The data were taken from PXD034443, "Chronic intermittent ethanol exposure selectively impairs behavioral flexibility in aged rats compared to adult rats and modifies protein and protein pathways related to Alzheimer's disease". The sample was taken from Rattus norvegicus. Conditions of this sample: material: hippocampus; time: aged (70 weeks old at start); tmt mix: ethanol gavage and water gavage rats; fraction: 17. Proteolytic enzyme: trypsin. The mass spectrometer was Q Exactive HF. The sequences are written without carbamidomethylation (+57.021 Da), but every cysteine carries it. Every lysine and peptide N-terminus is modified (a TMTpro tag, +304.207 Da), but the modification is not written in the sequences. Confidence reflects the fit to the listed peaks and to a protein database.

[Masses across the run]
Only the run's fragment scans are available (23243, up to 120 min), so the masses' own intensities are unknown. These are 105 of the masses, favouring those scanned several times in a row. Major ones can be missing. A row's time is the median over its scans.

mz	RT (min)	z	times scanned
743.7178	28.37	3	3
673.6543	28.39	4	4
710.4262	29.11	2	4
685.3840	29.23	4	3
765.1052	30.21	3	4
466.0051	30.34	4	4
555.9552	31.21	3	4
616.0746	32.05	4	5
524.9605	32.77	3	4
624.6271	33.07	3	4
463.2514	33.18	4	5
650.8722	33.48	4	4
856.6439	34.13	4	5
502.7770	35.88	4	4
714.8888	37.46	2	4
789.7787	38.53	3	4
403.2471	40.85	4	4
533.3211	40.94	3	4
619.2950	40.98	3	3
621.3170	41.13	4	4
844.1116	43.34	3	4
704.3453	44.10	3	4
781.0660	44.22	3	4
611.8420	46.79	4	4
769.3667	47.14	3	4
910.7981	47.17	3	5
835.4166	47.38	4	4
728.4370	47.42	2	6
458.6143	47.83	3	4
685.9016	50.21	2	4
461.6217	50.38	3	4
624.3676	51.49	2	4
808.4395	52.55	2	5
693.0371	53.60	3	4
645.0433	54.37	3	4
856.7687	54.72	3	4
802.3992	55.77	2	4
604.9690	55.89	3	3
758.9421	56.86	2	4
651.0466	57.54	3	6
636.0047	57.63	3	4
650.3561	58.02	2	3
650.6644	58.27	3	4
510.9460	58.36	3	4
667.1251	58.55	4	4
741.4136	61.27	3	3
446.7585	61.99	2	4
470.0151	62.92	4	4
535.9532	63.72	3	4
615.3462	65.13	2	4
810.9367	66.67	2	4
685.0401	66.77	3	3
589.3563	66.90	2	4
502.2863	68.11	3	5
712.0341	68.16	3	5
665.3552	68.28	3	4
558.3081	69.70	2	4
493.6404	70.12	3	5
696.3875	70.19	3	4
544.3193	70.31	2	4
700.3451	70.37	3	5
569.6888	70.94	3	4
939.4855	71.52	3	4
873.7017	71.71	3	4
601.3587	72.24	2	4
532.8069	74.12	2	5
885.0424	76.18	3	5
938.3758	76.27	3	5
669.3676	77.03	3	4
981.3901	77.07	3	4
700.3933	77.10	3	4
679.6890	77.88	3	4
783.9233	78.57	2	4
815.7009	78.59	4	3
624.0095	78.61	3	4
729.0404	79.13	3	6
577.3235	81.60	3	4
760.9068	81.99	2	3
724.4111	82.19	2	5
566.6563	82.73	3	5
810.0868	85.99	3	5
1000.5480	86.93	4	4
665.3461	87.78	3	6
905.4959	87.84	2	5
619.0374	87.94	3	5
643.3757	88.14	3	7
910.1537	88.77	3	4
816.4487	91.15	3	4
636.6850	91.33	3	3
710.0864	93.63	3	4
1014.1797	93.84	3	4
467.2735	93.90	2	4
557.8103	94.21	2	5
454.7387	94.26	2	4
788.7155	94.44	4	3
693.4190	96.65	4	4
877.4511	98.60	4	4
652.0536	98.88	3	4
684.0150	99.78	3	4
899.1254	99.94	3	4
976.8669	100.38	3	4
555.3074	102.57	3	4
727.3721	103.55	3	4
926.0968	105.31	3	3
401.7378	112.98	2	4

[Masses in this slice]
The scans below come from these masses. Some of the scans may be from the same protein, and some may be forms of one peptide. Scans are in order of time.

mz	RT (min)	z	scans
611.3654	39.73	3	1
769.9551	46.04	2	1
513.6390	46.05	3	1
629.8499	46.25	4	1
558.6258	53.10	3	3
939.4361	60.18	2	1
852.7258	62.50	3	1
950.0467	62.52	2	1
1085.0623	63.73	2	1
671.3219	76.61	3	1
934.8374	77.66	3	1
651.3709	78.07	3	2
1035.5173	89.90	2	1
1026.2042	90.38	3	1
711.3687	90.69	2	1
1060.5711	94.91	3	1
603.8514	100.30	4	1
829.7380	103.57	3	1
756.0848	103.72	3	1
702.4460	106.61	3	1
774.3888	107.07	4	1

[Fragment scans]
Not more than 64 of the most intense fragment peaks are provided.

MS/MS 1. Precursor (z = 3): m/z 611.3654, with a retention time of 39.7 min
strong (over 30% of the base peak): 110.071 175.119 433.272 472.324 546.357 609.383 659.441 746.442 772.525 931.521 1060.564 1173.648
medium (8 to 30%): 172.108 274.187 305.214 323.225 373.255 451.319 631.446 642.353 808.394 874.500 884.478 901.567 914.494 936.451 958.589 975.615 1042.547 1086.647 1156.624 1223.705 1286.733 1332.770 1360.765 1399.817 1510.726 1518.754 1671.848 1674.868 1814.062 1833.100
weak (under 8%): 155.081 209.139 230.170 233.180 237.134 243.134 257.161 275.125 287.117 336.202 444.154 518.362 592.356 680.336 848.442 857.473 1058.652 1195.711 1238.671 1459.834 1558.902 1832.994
What it could be:
* QLILEGQHHVVVR 0.99
Explained peaks:
110.071: immonium H
175.119: y1
209.139: internal HV-CO
237.134: internal HV
243.134: internal LE
257.161: y2-NH3
274.187: y2
275.125: internal HH
305.214: cleaved tag
336.202: internal HVV
373.255: y3
433.272: b1
472.324: y4
518.362: a2
546.357: b2
592.356: y5-NH3
609.383: y5
631.446: a3
659.441: b3
746.442: y6
772.525: b4
857.473: y7-NH3
874.500: y7
901.567: b5
914.494: y8-NH3
931.521: y8
958.589: b6
1042.547: y9-H2O
1058.652: a7
1060.564: y9
1086.647: b7
1156.624: y10-NH3
1173.648: y10
1195.711: a8
1223.705: b8
1286.733: y11
1332.770: a9
1360.765: b9
1399.817: y12
1459.834: b10
1558.902: b11

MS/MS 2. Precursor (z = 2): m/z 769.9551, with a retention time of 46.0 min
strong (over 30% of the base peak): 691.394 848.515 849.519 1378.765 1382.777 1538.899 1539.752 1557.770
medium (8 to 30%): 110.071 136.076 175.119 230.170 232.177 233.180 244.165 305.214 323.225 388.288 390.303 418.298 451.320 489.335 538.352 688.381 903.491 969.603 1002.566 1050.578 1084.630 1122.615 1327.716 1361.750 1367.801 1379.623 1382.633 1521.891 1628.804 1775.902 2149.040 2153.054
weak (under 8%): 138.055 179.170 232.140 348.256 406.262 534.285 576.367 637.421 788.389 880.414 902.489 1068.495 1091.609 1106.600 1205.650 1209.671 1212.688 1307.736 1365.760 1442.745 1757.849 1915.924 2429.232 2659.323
What it could be:
* LASDPNVSK 0.99
Explained peaks:
305.214: cleaved tag
390.303: a1
418.298: b1
451.320: y1
489.335: b2
538.352: y2
576.367: b3
637.421: y3
691.394: b4
848.515: y5
902.489: b6
1050.578: y7
1538.899: p

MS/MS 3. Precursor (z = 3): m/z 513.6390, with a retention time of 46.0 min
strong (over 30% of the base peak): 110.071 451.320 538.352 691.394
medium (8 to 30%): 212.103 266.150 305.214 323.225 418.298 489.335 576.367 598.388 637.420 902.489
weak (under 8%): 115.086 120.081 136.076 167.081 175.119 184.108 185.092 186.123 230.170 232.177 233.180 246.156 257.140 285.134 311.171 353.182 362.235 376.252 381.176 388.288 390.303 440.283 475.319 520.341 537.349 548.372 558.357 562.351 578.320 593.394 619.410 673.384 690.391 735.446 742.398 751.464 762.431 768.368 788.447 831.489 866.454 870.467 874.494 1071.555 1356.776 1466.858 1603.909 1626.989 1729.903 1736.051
The same neutral mass as scan 2, at another charge and at about the same time. Recurring here: that scan's b1, b2, b3, b4, b6, y1, y2 and y3.
What it could be:
* LASDPNVSK 0.99
Explained peaks:
184.108: internal PN-CO
212.103: internal PN
305.214: cleaved tag
311.171: internal PNV
390.303: a1
418.298: b1
451.320: y1
489.335: b2
520.341: y2-H2O
538.352: y2
548.372: a3
558.357: b3-H2O
576.367: b3
619.410: y3-H2O
637.420: y3
673.384: b4-H2O
691.394: b4
751.464: y4
788.447: b5
831.489: y5-NH3
874.494: a6
902.489: b6
1071.555: b8-NH3

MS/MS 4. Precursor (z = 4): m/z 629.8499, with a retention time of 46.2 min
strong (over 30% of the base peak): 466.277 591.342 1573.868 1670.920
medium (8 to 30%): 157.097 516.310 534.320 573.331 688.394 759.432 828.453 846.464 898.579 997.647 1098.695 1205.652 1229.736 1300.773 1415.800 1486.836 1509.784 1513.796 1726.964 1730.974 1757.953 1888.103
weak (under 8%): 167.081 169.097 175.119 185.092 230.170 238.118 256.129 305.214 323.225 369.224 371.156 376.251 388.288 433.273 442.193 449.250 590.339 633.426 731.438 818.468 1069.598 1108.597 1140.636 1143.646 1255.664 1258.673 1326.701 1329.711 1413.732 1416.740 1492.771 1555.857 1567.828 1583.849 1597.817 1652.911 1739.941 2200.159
What it could be:
* AGTGPASPSADAMTVKPPPR 0.99
Explained peaks:
157.097: internal SP-CO
167.081: internal SP-H2O
169.097: internal PA
175.119: y1
185.092: internal SP
238.118: internal TGP-H2O
256.129: internal TGP
305.214: cleaved tag
369.224: y3
371.156: internal PSAD
376.251: b1
433.273: b2
442.193: internal PSADA
449.250: y4-NH3
466.277: y4
516.310: b3-H2O
534.320: b3
573.331: b4-H2O
591.342: b4
633.426: internal TVK
688.394: b5
731.438: a6
759.432: b6
818.468: a7
828.453: b7-H2O
846.464: b7
898.579: y5
997.647: y6
1098.695: y7
1229.736: y8
1300.773: y9
1415.800: y10
1486.836: y11
1555.857: y12-H2O
1573.868: y12
1652.911: y13-H2O
1670.920: y13
1739.941: y14-H2O
1757.953: y14

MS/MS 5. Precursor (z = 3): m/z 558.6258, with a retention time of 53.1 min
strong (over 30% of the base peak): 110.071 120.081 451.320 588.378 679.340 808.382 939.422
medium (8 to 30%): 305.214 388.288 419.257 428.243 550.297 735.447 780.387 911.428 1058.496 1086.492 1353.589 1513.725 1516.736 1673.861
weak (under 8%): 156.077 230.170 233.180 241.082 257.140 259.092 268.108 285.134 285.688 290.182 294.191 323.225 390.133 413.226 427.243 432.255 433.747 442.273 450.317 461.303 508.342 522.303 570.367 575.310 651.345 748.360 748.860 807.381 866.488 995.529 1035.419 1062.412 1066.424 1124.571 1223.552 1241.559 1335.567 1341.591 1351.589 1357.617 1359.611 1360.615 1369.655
What it could be:
* NMEEMFHK 0.99
Explained peaks:
110.071: immonium H
120.081: immonium F
241.082: internal EE-H2O
257.140: internal FH-CO
259.092: internal EE
285.134: internal FH
305.214: cleaved tag
390.133: internal MEE
419.257: b1
433.747: y4(2+)
451.320: y1
522.303: a2
550.297: b2
570.367: y2-H2O
588.378: y2
651.345: a3
679.340: b3
735.447: y3
780.387: a4
808.382: b4
866.488: y4
911.428: a5
939.422: b5
995.529: y5
1058.496: a6
1086.492: b6
1124.571: y6
1223.552: b7
1673.861: p

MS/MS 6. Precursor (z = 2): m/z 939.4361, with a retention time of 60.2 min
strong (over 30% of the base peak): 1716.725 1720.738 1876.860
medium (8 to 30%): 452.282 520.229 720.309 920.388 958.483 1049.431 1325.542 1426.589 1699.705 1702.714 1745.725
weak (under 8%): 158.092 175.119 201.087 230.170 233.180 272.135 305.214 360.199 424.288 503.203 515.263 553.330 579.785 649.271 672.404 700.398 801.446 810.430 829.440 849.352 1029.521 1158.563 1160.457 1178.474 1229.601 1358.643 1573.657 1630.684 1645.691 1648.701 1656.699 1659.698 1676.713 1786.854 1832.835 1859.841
What it could be:
* FTFEEAEAECANR 0.99
Explained peaks:
158.092: y1-NH3
175.119: y1
272.135: y2-NH3
305.214: cleaved tag
360.199: y3
424.288: a1
452.282: b1
503.203: y4-NH3
520.229: y4
553.330: b2
649.271: y5
672.404: a3
700.398: b3
720.309: y6
801.446: a4
829.440: b4
849.352: y7
920.388: y8
958.483: b5
1029.521: b6
1049.431: y9
1158.563: b7
1160.457: y10-H2O
1178.474: y10
1229.601: b8
1325.542: y11
1358.643: b9
1426.589: y12

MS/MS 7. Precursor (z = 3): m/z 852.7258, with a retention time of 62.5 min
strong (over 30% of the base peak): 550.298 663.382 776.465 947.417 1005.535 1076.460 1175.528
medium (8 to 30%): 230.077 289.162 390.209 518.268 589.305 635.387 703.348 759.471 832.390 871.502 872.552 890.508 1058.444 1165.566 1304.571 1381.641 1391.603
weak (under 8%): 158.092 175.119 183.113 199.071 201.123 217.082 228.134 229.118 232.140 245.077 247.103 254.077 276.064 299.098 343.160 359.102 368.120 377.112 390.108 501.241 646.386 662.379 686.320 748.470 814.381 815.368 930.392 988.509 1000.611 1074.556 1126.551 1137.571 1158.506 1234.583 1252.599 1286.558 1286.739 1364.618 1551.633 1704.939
What it could be:
* MNLLNDCSEVEDENAQTGGR 0.99
Explained peaks:
158.092: y1-NH3
175.119: y1
199.071: internal SE-H2O
201.123: internal EV-CO
217.082: internal SE
228.134: internal NL
229.118: internal EV
230.077: internal ND
232.140: y2
245.077: internal ED
276.064: internal DC
289.162: y3
343.160: internal LND
359.102: internal CSE-H2O
377.112: internal CSE
390.108: internal NDC
390.209: y4
501.241: y5-NH3
518.268: y5
550.298: b2
589.305: y6
635.387: a3
663.382: b3
686.320: y7-NH3
703.348: y7
748.470: a4
776.465: b4
814.381: y8-H2O
815.368: y8-NH3
832.390: y8
890.508: b5
930.392: y9-NH3
947.417: y9
988.509: b6-NH3
1005.535: b6
1058.444: y10-H2O
1076.460: y10
1137.571: a7
1158.506: y11-NH3
1165.566: b7
1175.528: y11
1234.583: b8-H2O
1252.599: b8
1286.558: y12-H2O
1304.571: y12
1364.618: b9-NH3
1381.641: b9
1391.603: y13
1551.633: y14

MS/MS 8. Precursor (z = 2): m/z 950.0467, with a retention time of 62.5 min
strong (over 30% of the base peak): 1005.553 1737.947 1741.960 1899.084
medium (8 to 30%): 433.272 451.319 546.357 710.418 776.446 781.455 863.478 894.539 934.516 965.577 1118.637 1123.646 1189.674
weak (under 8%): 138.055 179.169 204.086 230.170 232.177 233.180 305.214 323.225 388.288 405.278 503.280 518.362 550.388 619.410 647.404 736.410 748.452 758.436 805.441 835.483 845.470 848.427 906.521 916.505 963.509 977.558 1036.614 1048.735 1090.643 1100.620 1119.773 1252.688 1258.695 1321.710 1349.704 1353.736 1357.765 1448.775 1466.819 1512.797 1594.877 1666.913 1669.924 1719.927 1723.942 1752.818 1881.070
What it could be:
* QLTESAAIACVK 0.99
Explained peaks:
305.214: cleaved tag
405.278: a1
433.272: b1
451.319: y1
518.362: a2
546.357: b2
550.388: y2
619.410: a3
647.404: b3
710.418: y3
748.452: a4
758.436: b4-H2O
776.446: b4
781.455: y4
835.483: a5
845.470: b5-H2O
863.478: b5
894.539: y5
906.521: a6
916.505: b6-H2O
934.516: b6
965.577: y6
977.558: a7
1005.553: b7
1036.614: y7
1090.643: a8
1100.620: b8-H2O
1118.637: b8
1123.646: y8
1189.674: b9
1252.688: y9
1321.710: a10
1349.704: b10
1353.736: y10
1448.775: b11
1466.819: y11
1899.084: p

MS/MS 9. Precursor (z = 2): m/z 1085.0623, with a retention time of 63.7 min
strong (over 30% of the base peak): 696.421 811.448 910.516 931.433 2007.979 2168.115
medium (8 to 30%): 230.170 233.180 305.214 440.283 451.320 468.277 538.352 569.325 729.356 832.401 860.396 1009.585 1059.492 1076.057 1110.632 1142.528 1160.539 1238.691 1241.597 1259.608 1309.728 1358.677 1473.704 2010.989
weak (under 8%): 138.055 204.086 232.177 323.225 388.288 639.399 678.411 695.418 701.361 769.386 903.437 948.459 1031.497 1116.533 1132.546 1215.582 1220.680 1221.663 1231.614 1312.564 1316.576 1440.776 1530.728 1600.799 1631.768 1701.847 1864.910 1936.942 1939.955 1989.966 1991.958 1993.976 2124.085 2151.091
What it could be:
* YTCMAQTVVDGTSK 0.99
Explained peaks:
305.214: cleaved tag
440.283: a1
451.320: y1
468.277: b1
538.352: y2
569.325: b2
639.399: y3
678.411: y4-H2O
696.421: y4
701.361: a3
729.356: b3
811.448: y5
832.401: a4
860.396: b4
903.437: a5
910.516: y6
931.433: b5
1009.585: y7
1031.497: a6
1059.492: b6
1076.057: p-H2O(2+)
1110.632: y8
1132.546: a7
1142.528: b7-H2O
1160.539: b7
1220.680: y9-H2O
1221.663: y9-NH3
1231.614: a8
1238.691: y9
1241.597: b8-H2O
1259.608: b8
1309.728: y10
1358.677: b9
1440.776: y11
1473.704: b10
1530.728: b11
1600.799: y12
1631.768: b12
1701.847: y13

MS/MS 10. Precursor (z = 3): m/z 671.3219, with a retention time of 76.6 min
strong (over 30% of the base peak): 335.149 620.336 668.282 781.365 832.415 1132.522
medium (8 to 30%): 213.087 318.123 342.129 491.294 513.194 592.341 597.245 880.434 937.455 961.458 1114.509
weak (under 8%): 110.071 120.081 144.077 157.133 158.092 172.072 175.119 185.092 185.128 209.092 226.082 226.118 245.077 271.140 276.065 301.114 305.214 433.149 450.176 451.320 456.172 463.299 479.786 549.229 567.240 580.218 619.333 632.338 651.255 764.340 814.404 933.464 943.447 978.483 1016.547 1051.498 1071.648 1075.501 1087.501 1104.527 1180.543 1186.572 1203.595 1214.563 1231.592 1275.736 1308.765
What it could be:
* WEPDENGVIAFDCR 0.99
Explained peaks:
120.081: immonium F
144.077: internal NG-CO
157.133: internal IA-CO
158.092: y1-NH3
172.072: internal NG
175.119: y1
185.092: internal PD-CO
185.128: internal IA
213.087: internal PD
245.077: internal DE
271.140: internal NGV
276.065: internal DC
301.114: internal ENG
305.214: cleaved tag
318.123: y2-NH3
335.149: y2
342.129: internal EPD
433.149: y3-NH3
450.176: y3
456.172: internal PDEN
463.299: a1
491.294: b1
513.194: internal PDENG
580.218: y4-NH3
592.341: a2
597.245: y4
620.336: b2
651.255: y5-NH3
668.282: y5
764.340: y6-NH3
781.365: y6
814.404: b4-H2O
832.415: b4
880.434: y7
933.464: a5
937.455: y8
943.447: b5-H2O
961.458: b5
1051.498: y9
1075.501: b6
1104.527: a7
1114.509: b7-H2O
1132.522: b7
1180.543: y10
1203.595: a8
1214.563: b8-NH3
1231.592: b8

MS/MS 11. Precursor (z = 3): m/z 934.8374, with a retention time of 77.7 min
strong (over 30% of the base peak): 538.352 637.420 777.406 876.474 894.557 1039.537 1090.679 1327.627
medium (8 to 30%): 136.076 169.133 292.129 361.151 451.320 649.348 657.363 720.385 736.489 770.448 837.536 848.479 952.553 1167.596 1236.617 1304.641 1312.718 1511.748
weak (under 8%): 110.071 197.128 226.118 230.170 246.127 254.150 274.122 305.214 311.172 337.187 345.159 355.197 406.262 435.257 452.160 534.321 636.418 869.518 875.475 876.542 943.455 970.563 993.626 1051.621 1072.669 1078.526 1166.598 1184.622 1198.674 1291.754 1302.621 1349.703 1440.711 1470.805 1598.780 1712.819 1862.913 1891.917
What it could be:
* TQDAGVYQCLASNPVGTVVSK 0.99
Explained peaks:
136.076: immonium Y
169.133: internal PV-CO
197.128: internal PV
246.127: internal CL-CO
254.150: internal PVG
274.122: internal CL
292.129: internal YQ
305.214: cleaved tag
311.172: internal NPV
345.159: internal CLA
355.197: internal PVGT
406.262: b1
451.320: y1
452.160: internal YQC
534.321: b2
538.352: y2
637.420: y3
649.348: b3
720.385: b4
736.489: y4
777.406: b5
837.536: y5
848.479: a6
876.474: b6
876.542: y6-H2O
894.557: y6
993.626: y7
1039.537: b7
1072.669: y8-H2O
1090.679: y8
1167.596: b8
1291.754: y10
1327.627: b9
1440.711: b10
1511.748: b11
1598.780: b12
1712.819: b13
1891.917: b15-NH3
Further peaks fit a co-eluting peptide: TNHLVTVEGGWPQFGVGAEICAR, charge 3, m/z 934.82; its peaks: b3 657.363, b4 770.448, b5 869.518, b6 970.563, b8 1198.674, y12 1304.641, b10 1312.718

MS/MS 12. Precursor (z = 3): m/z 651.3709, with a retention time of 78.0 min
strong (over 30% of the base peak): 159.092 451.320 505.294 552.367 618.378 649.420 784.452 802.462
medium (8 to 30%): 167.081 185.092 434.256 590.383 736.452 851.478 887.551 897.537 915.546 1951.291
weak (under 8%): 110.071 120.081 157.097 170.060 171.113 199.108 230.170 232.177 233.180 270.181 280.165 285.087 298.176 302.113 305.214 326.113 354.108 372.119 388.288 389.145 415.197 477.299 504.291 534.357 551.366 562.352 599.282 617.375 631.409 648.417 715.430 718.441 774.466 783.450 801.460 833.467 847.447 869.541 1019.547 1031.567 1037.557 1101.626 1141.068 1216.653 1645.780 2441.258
What it could be:
* EALPSIWDSPTK 0.99
Explained peaks:
157.097: internal PS-CO
159.092: immonium W
167.081: internal PS-H2O
171.113: internal PT-CO
185.092: internal PS
199.108: internal PT
280.165: internal LPS-H2O
298.176: internal LPS
302.113: internal WD
305.214: cleaved tag
389.145: internal WDS
415.197: internal IWD
434.256: b1
451.320: y1
477.299: a2
505.294: b2
534.357: y2-H2O
552.367: y2
590.383: a3
599.282: internal PSIWD
618.378: b3
631.409: y3-H2O
649.420: y3
715.430: b4
718.441: y4-H2O
736.452: y4
774.466: a5
784.452: b5-H2O
802.462: b5
833.467: y5-H2O
851.478: y5
887.551: a6
897.537: b6-H2O
915.546: b6
1019.547: y6-H2O
1037.557: y6
1101.626: b7
1216.653: b8

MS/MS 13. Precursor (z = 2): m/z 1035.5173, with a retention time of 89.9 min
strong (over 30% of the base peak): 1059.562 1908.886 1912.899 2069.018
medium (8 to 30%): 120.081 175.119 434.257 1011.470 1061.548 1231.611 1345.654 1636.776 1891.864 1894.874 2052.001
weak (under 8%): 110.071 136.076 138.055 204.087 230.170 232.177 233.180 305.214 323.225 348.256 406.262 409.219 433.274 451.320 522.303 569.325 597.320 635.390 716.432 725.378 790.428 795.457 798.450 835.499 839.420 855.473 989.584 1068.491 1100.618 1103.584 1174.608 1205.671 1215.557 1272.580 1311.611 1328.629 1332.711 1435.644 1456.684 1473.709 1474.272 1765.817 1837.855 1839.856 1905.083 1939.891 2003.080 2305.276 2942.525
What it could be:
* EYQNGDGFGYLLSFR 0.99
Explained peaks:
120.081: immonium F
136.076: immonium Y
175.119: y1
305.214: cleaved tag
406.262: a1
409.219: y3
434.257: b1
522.303: y4
569.325: a2
597.320: b2
635.390: y5
725.378: b3
798.450: y6
839.420: b4
855.473: y7
1011.470: b6
1059.562: y9
1068.491: b7
1215.557: b8
1231.611: y11
1272.580: b9
1328.629: y12-NH3
1345.654: y12
1435.644: b10
1456.684: y13-NH3
1473.709: y13
1636.776: y14
Further peaks fit a co-eluting peptide: AALFQHQPPRPFPIIATDLEGDSSAITEDEVTLVR, charge 4, m/z 1035.30; its peaks: y6 716.432, b5 835.499, y9 1061.548, b7 1100.618, b14 1905.083, b18 2305.276

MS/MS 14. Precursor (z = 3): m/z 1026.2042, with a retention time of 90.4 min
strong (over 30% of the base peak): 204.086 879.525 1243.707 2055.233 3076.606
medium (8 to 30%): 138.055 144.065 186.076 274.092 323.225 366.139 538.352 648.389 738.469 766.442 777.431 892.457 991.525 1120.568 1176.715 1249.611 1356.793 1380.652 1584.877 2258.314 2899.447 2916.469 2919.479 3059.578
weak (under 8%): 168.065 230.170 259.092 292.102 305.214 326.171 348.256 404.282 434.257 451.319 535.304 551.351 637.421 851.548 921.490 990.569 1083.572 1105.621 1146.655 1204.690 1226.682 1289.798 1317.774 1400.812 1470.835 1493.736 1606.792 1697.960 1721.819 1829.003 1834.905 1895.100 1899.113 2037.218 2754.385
What it could be:
* VFSQIPEVITVSK and O-linked sugar of composition HexNAc2Hex2NeuAc1 (+1021.360 Da), position not fixed by the fragments 0.90
Explained peaks:
138.055: HexNAc fragment oxonium
144.065: HexNAc fragment oxonium
168.065: HexNAc-2H2O oxonium
186.076: HexNAc-H2O oxonium
204.086: HexNAc oxonium
274.092: NeuAc-H2O oxonium
292.102: NeuAc oxonium
305.214: cleaved tag
326.171: internal PEV
366.139: HexHexNAc oxonium
404.282: b1
451.319: y1
538.352: y2
551.351: b2
637.421: y3
738.469: y4
766.442: b4
851.548: y5
879.525: b5
1105.621: b7
1176.715: y8
1204.690: b8
1289.798: y9
1317.774: b9
1400.812: b10-H2O
2055.233: Y0
2258.314: Y1
3076.606: p

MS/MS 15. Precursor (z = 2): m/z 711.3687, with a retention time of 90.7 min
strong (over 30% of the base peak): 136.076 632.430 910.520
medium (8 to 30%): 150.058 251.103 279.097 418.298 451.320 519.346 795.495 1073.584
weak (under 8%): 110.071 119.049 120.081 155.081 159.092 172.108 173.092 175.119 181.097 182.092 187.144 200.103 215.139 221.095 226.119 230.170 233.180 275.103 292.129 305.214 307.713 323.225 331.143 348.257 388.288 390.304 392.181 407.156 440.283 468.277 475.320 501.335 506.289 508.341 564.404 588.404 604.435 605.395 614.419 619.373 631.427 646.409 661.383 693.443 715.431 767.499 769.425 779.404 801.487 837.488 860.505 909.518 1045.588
What it could be:
* ITLYDYQAM 0.99
Explained peaks:
136.076: immonium Y
150.058: y1
172.108: internal QA-CO
187.144: internal TL-CO
200.103: internal QA
215.139: internal TL
221.095: y2
251.103: internal YD-CO
279.097: internal YD
292.129: internal YQ
305.214: cleaved tag
331.143: y3-H2O
390.304: a1
392.181: internal LYD
407.156: internal DYQ
418.298: b1
501.335: b2-H2O
519.346: b2
604.435: a3
614.419: b3-H2O
632.430: b3
767.499: a4
795.495: b4
910.520: b5
1045.588: a6
1073.584: b6

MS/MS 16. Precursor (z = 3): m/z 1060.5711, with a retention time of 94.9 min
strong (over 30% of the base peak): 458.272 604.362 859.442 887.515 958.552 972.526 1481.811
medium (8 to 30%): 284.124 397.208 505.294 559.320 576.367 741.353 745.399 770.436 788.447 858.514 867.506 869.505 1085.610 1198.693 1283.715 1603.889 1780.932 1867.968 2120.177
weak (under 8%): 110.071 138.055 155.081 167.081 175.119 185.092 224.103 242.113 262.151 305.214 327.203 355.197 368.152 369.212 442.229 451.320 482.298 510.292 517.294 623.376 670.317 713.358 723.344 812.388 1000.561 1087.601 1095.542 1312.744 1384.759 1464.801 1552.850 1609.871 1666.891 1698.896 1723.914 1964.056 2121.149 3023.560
What it could be:
* EAVPSVAPSGLSGGGGAPGELIINWTPVSR 0.99
Explained peaks:
155.081: internal PG
167.081: internal PS-H2O
175.119: y1
185.092: internal PS
224.103: internal PSG-H2O
242.113: internal PSG
262.151: y2
284.124: internal PGE
305.214: cleaved tag
355.197: internal AVPS
397.208: internal PGEL
442.229: internal PSGLS
458.272: y4
505.294: b2
510.292: internal PGELI
559.320: y5
576.367: a3
604.362: b3
623.376: internal PGELII
745.399: y6
770.436: b5-H2O
788.447: b5
859.442: y7
869.505: b6-H2O
887.515: b6
958.552: b7
972.526: y8
1085.610: y9
1198.693: y10
1312.744: b11
1384.759: y12
1481.811: y13
1552.850: y14
1609.871: y15
1666.891: y16
1698.896: b17
1723.914: y17
1780.932: y18
1867.968: y19

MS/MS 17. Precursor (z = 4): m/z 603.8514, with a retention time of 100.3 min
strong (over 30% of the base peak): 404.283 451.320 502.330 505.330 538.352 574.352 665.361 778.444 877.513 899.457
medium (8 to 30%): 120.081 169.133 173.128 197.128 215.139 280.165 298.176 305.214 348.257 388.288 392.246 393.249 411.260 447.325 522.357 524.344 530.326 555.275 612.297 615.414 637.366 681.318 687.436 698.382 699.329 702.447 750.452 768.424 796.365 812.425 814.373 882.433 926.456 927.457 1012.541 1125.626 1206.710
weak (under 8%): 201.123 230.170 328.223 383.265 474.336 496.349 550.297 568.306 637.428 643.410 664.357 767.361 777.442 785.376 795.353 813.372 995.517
What it could be:
* SLCLVPVTLLLSNCSK 0.99
Explained peaks:
169.133: internal VP-CO
173.128: internal VT-CO
197.128: internal VP
201.123: internal VT
215.139: internal TL
280.165: internal PVT-H2O
298.176: internal PVT
305.214: cleaved tag
328.223: internal TLL
392.246: b1
411.260: internal PVTL
451.320: y1
505.330: b2
524.344: internal PVTLL
538.352: y2
637.366: a3
637.428: internal PVTLLL
665.361: b3
698.382: y3
750.452: a4
778.444: b4
812.425: y4
877.513: b5
882.433: y5-NH3
899.457: y5
995.517: y6-NH3
1012.541: y6
1125.626: y7

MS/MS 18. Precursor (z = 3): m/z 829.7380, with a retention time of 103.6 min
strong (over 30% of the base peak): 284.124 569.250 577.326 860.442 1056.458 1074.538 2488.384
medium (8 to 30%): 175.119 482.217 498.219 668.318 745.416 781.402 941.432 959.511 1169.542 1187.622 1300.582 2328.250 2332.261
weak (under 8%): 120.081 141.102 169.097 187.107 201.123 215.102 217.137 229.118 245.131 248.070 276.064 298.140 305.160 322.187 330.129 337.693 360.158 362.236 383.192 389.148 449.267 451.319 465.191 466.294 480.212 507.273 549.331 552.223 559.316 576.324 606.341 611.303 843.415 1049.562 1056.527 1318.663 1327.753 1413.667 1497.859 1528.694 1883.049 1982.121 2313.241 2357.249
What it could be:
* GSQPADVDLMIDCLVSCFR 0.99
Explained peaks:
120.081: immonium F
141.102: internal PA-CO
169.097: internal PA
175.119: y1
187.107: internal VS
201.123: internal DL-CO
215.102: internal DV
217.137: internal LM-CO
229.118: internal DL
245.131: internal LM
248.070: internal SC
276.064: internal DC
284.124: internal PAD
305.160: y2-NH3
322.187: y2
330.129: internal DVD
360.158: internal DLM
362.236: b1
383.192: internal PADV
389.148: internal IDC
449.267: b2
465.191: y3-NH3
482.217: y3
498.219: internal PADVD
549.331: a3
552.223: y4-NH3
559.316: b3-H2O
569.250: y4
577.326: b3
611.303: internal PADVDL
668.318: y5
745.416: b5
781.402: y6
843.415: b6-NH3
860.442: b6
941.432: y7
959.511: b7
1056.458: y8
1056.527: b8-H2O
1074.538: b8
1169.542: y9
1187.622: b9
1300.582: y10
1318.663: b10
1413.667: y11
1528.694: y12

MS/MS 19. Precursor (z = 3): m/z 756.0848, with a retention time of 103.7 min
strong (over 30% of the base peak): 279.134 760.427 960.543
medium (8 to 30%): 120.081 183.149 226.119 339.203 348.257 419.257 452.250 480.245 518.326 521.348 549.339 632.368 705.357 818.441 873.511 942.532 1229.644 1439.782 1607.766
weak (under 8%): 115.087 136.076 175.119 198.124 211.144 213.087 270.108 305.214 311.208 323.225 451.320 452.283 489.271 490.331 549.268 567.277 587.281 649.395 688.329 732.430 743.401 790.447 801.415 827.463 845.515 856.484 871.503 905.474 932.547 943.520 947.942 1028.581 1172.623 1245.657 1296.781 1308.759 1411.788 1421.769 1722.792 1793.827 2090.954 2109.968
What it could be:
* NVNQLSPDGPLPQLPLPY 0.99
Explained peaks:
136.076: immonium Y
183.149: internal PL-CO
198.124: internal PQ-CO
211.144: internal PL
213.087: internal PD
226.119: internal PQ
270.108: internal PDG
279.134: y2
305.214: cleaved tag
339.203: internal LPQ
419.257: b1
480.245: internal PDGPL
489.271: y4
490.331: a2
518.326: b2
549.339: internal PLPQL
632.368: b3
732.430: a4
743.401: b4-NH3
760.427: b4
827.463: y7
845.515: a5
856.484: b5-NH3
873.511: b5
932.547: a6
942.532: b6-H2O
943.520: b6-NH3
960.543: b6
1172.623: b8
1229.644: b9
1411.788: a11
1421.769: b11-H2O
1439.782: b11

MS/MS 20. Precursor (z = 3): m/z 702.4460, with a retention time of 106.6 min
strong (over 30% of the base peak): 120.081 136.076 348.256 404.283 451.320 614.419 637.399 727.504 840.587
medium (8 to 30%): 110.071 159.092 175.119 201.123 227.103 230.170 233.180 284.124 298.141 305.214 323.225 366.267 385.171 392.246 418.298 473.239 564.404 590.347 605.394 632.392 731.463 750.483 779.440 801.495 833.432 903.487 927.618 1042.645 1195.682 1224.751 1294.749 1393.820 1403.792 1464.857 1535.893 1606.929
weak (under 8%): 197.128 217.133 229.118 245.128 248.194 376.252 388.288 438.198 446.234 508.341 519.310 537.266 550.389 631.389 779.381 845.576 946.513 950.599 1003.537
What it could be:
* VPLLLSDLSLLWK 0.99
Explained peaks:
159.092: immonium W
201.123: internal LS
229.118: internal DL
305.214: cleaved tag
404.283: b1
451.320: y1
614.419: b3
637.399: y2
727.504: b4
750.483: y3
840.587: b5
927.618: b6
950.599: y5
1042.645: b7
1224.751: b9-H2O

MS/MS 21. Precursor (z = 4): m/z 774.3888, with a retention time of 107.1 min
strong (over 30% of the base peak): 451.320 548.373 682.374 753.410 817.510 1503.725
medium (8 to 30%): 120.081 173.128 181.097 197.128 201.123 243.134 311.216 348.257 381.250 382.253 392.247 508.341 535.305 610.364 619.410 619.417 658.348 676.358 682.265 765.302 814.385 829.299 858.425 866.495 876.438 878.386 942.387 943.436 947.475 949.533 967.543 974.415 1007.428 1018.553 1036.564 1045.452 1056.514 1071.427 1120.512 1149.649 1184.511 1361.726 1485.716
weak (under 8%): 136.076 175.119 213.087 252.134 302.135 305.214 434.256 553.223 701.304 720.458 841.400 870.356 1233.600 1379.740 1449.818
What it could be:
* ETFALTSLETVTEALLEIM[+15.9949]EACM[+15.9949]R 0.99
Explained peaks:
120.081: immonium F
175.119: y1
302.135: internal TEA
305.214: cleaved tag
434.256: b1
535.305: b2
553.223: y4
682.265: y5
682.374: b3
753.410: b4
765.302: y6-CH4SO
829.299: y6
866.495: b5
878.386: y7-CH4SO
942.387: y7
949.533: b6-H2O
967.543: b6
1007.428: y8-CH4SO
1036.564: b7-H2O
1071.427: y8
1120.512: y9-CH4SO
1149.649: b8-H2O
1184.511: y9
1233.600: y10-CH4SO
1379.740: b10-H2O

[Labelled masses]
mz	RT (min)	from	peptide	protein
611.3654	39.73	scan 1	QLILEGQHHVVVR	Trappc8
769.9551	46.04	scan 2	LASDPNVSK	Frmd4a
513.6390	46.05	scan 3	LASDPNVSK	Frmd4a
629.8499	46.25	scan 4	AGTGPASPSADAMTVKPPPR	Cntn2
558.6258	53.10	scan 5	NMEEMFHK	Cacna2d3
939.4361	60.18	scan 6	FTFEEAEAECANR	Vcan
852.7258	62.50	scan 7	MNLLNDCSEVEDENAQTGGR	Nf1
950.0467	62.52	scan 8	QLTESAAIACVK	Nf1
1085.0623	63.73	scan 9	YTCMAQTVVDGTSK	Cntn2
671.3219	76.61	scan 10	WEPDENGVIAFDCR	Cacna2d3
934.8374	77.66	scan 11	TQDAGVYQCLASNPVGTVVSK	Cntn2
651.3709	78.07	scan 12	EALPSIWDSPTK	Alg5
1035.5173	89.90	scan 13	EYQNGDGFGYLLSFR	Cntn2
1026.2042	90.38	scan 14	VFSQIPEVITVSK with O-linked sugar of composition HexNAc2Hex2NeuAc1 (+1021.360 Da) (unlocalised)	Vcan
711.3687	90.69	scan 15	ITLYDYQAM	Cacna2d3
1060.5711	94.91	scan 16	EAVPSVAPSGLSGGGGAPGELIINWTPVSR	Cntn2
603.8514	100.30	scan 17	SLCLVPVTLLLSNCSK	Trappc8
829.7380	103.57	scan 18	GSQPADVDLMIDCLVSCFR	Nf1
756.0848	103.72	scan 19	NVNQLSPDGPLPQLPLPY	Trappc8
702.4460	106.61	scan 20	VPLLLSDLSLLWK	Trappc8
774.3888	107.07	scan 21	ETFALTSLETVTEALLEIM[+15.9949]EACM[+15.9949]R	Nf1

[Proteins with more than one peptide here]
- Scans 1, 17, 19 and 20: 4 peptides of Trafficking protein particle complex subunit 8 (Trappc8, F1M9W9). These scans cover residues 659-676, 774-786, 1259-1271 and 1333-1348 of its 1440 residues.
- Scans 4, 9, 11, 13 and 16: 5 peptides of Contactin-2 (Cntn2, P22063). These scans cover residues 105-125, 587-600, 709-753 and 896-915 of its 1040 residues.
- Scans 5, 10 and 15: 3 peptides of Voltage-dependent calcium channel subunit alpha-2/delta-3 (Cacna2d3, Q8CFG5). These scans cover residues 94-101, 229-242 and 892-900 of its 1085 residues.
- Scans 6 and 14: 2 peptides of Versican core protein (Vcan, D4A8Y6). These scans cover residues 261-273 and 577-589 of its 3357 residues.
- Scans 7, 8, 18 and 21: 4 peptides of Neurofibromin (Nf1, P97526). These scans cover residues 315-326, 367-385, 1113-1132 and 2176-2199 of its 2820 residues.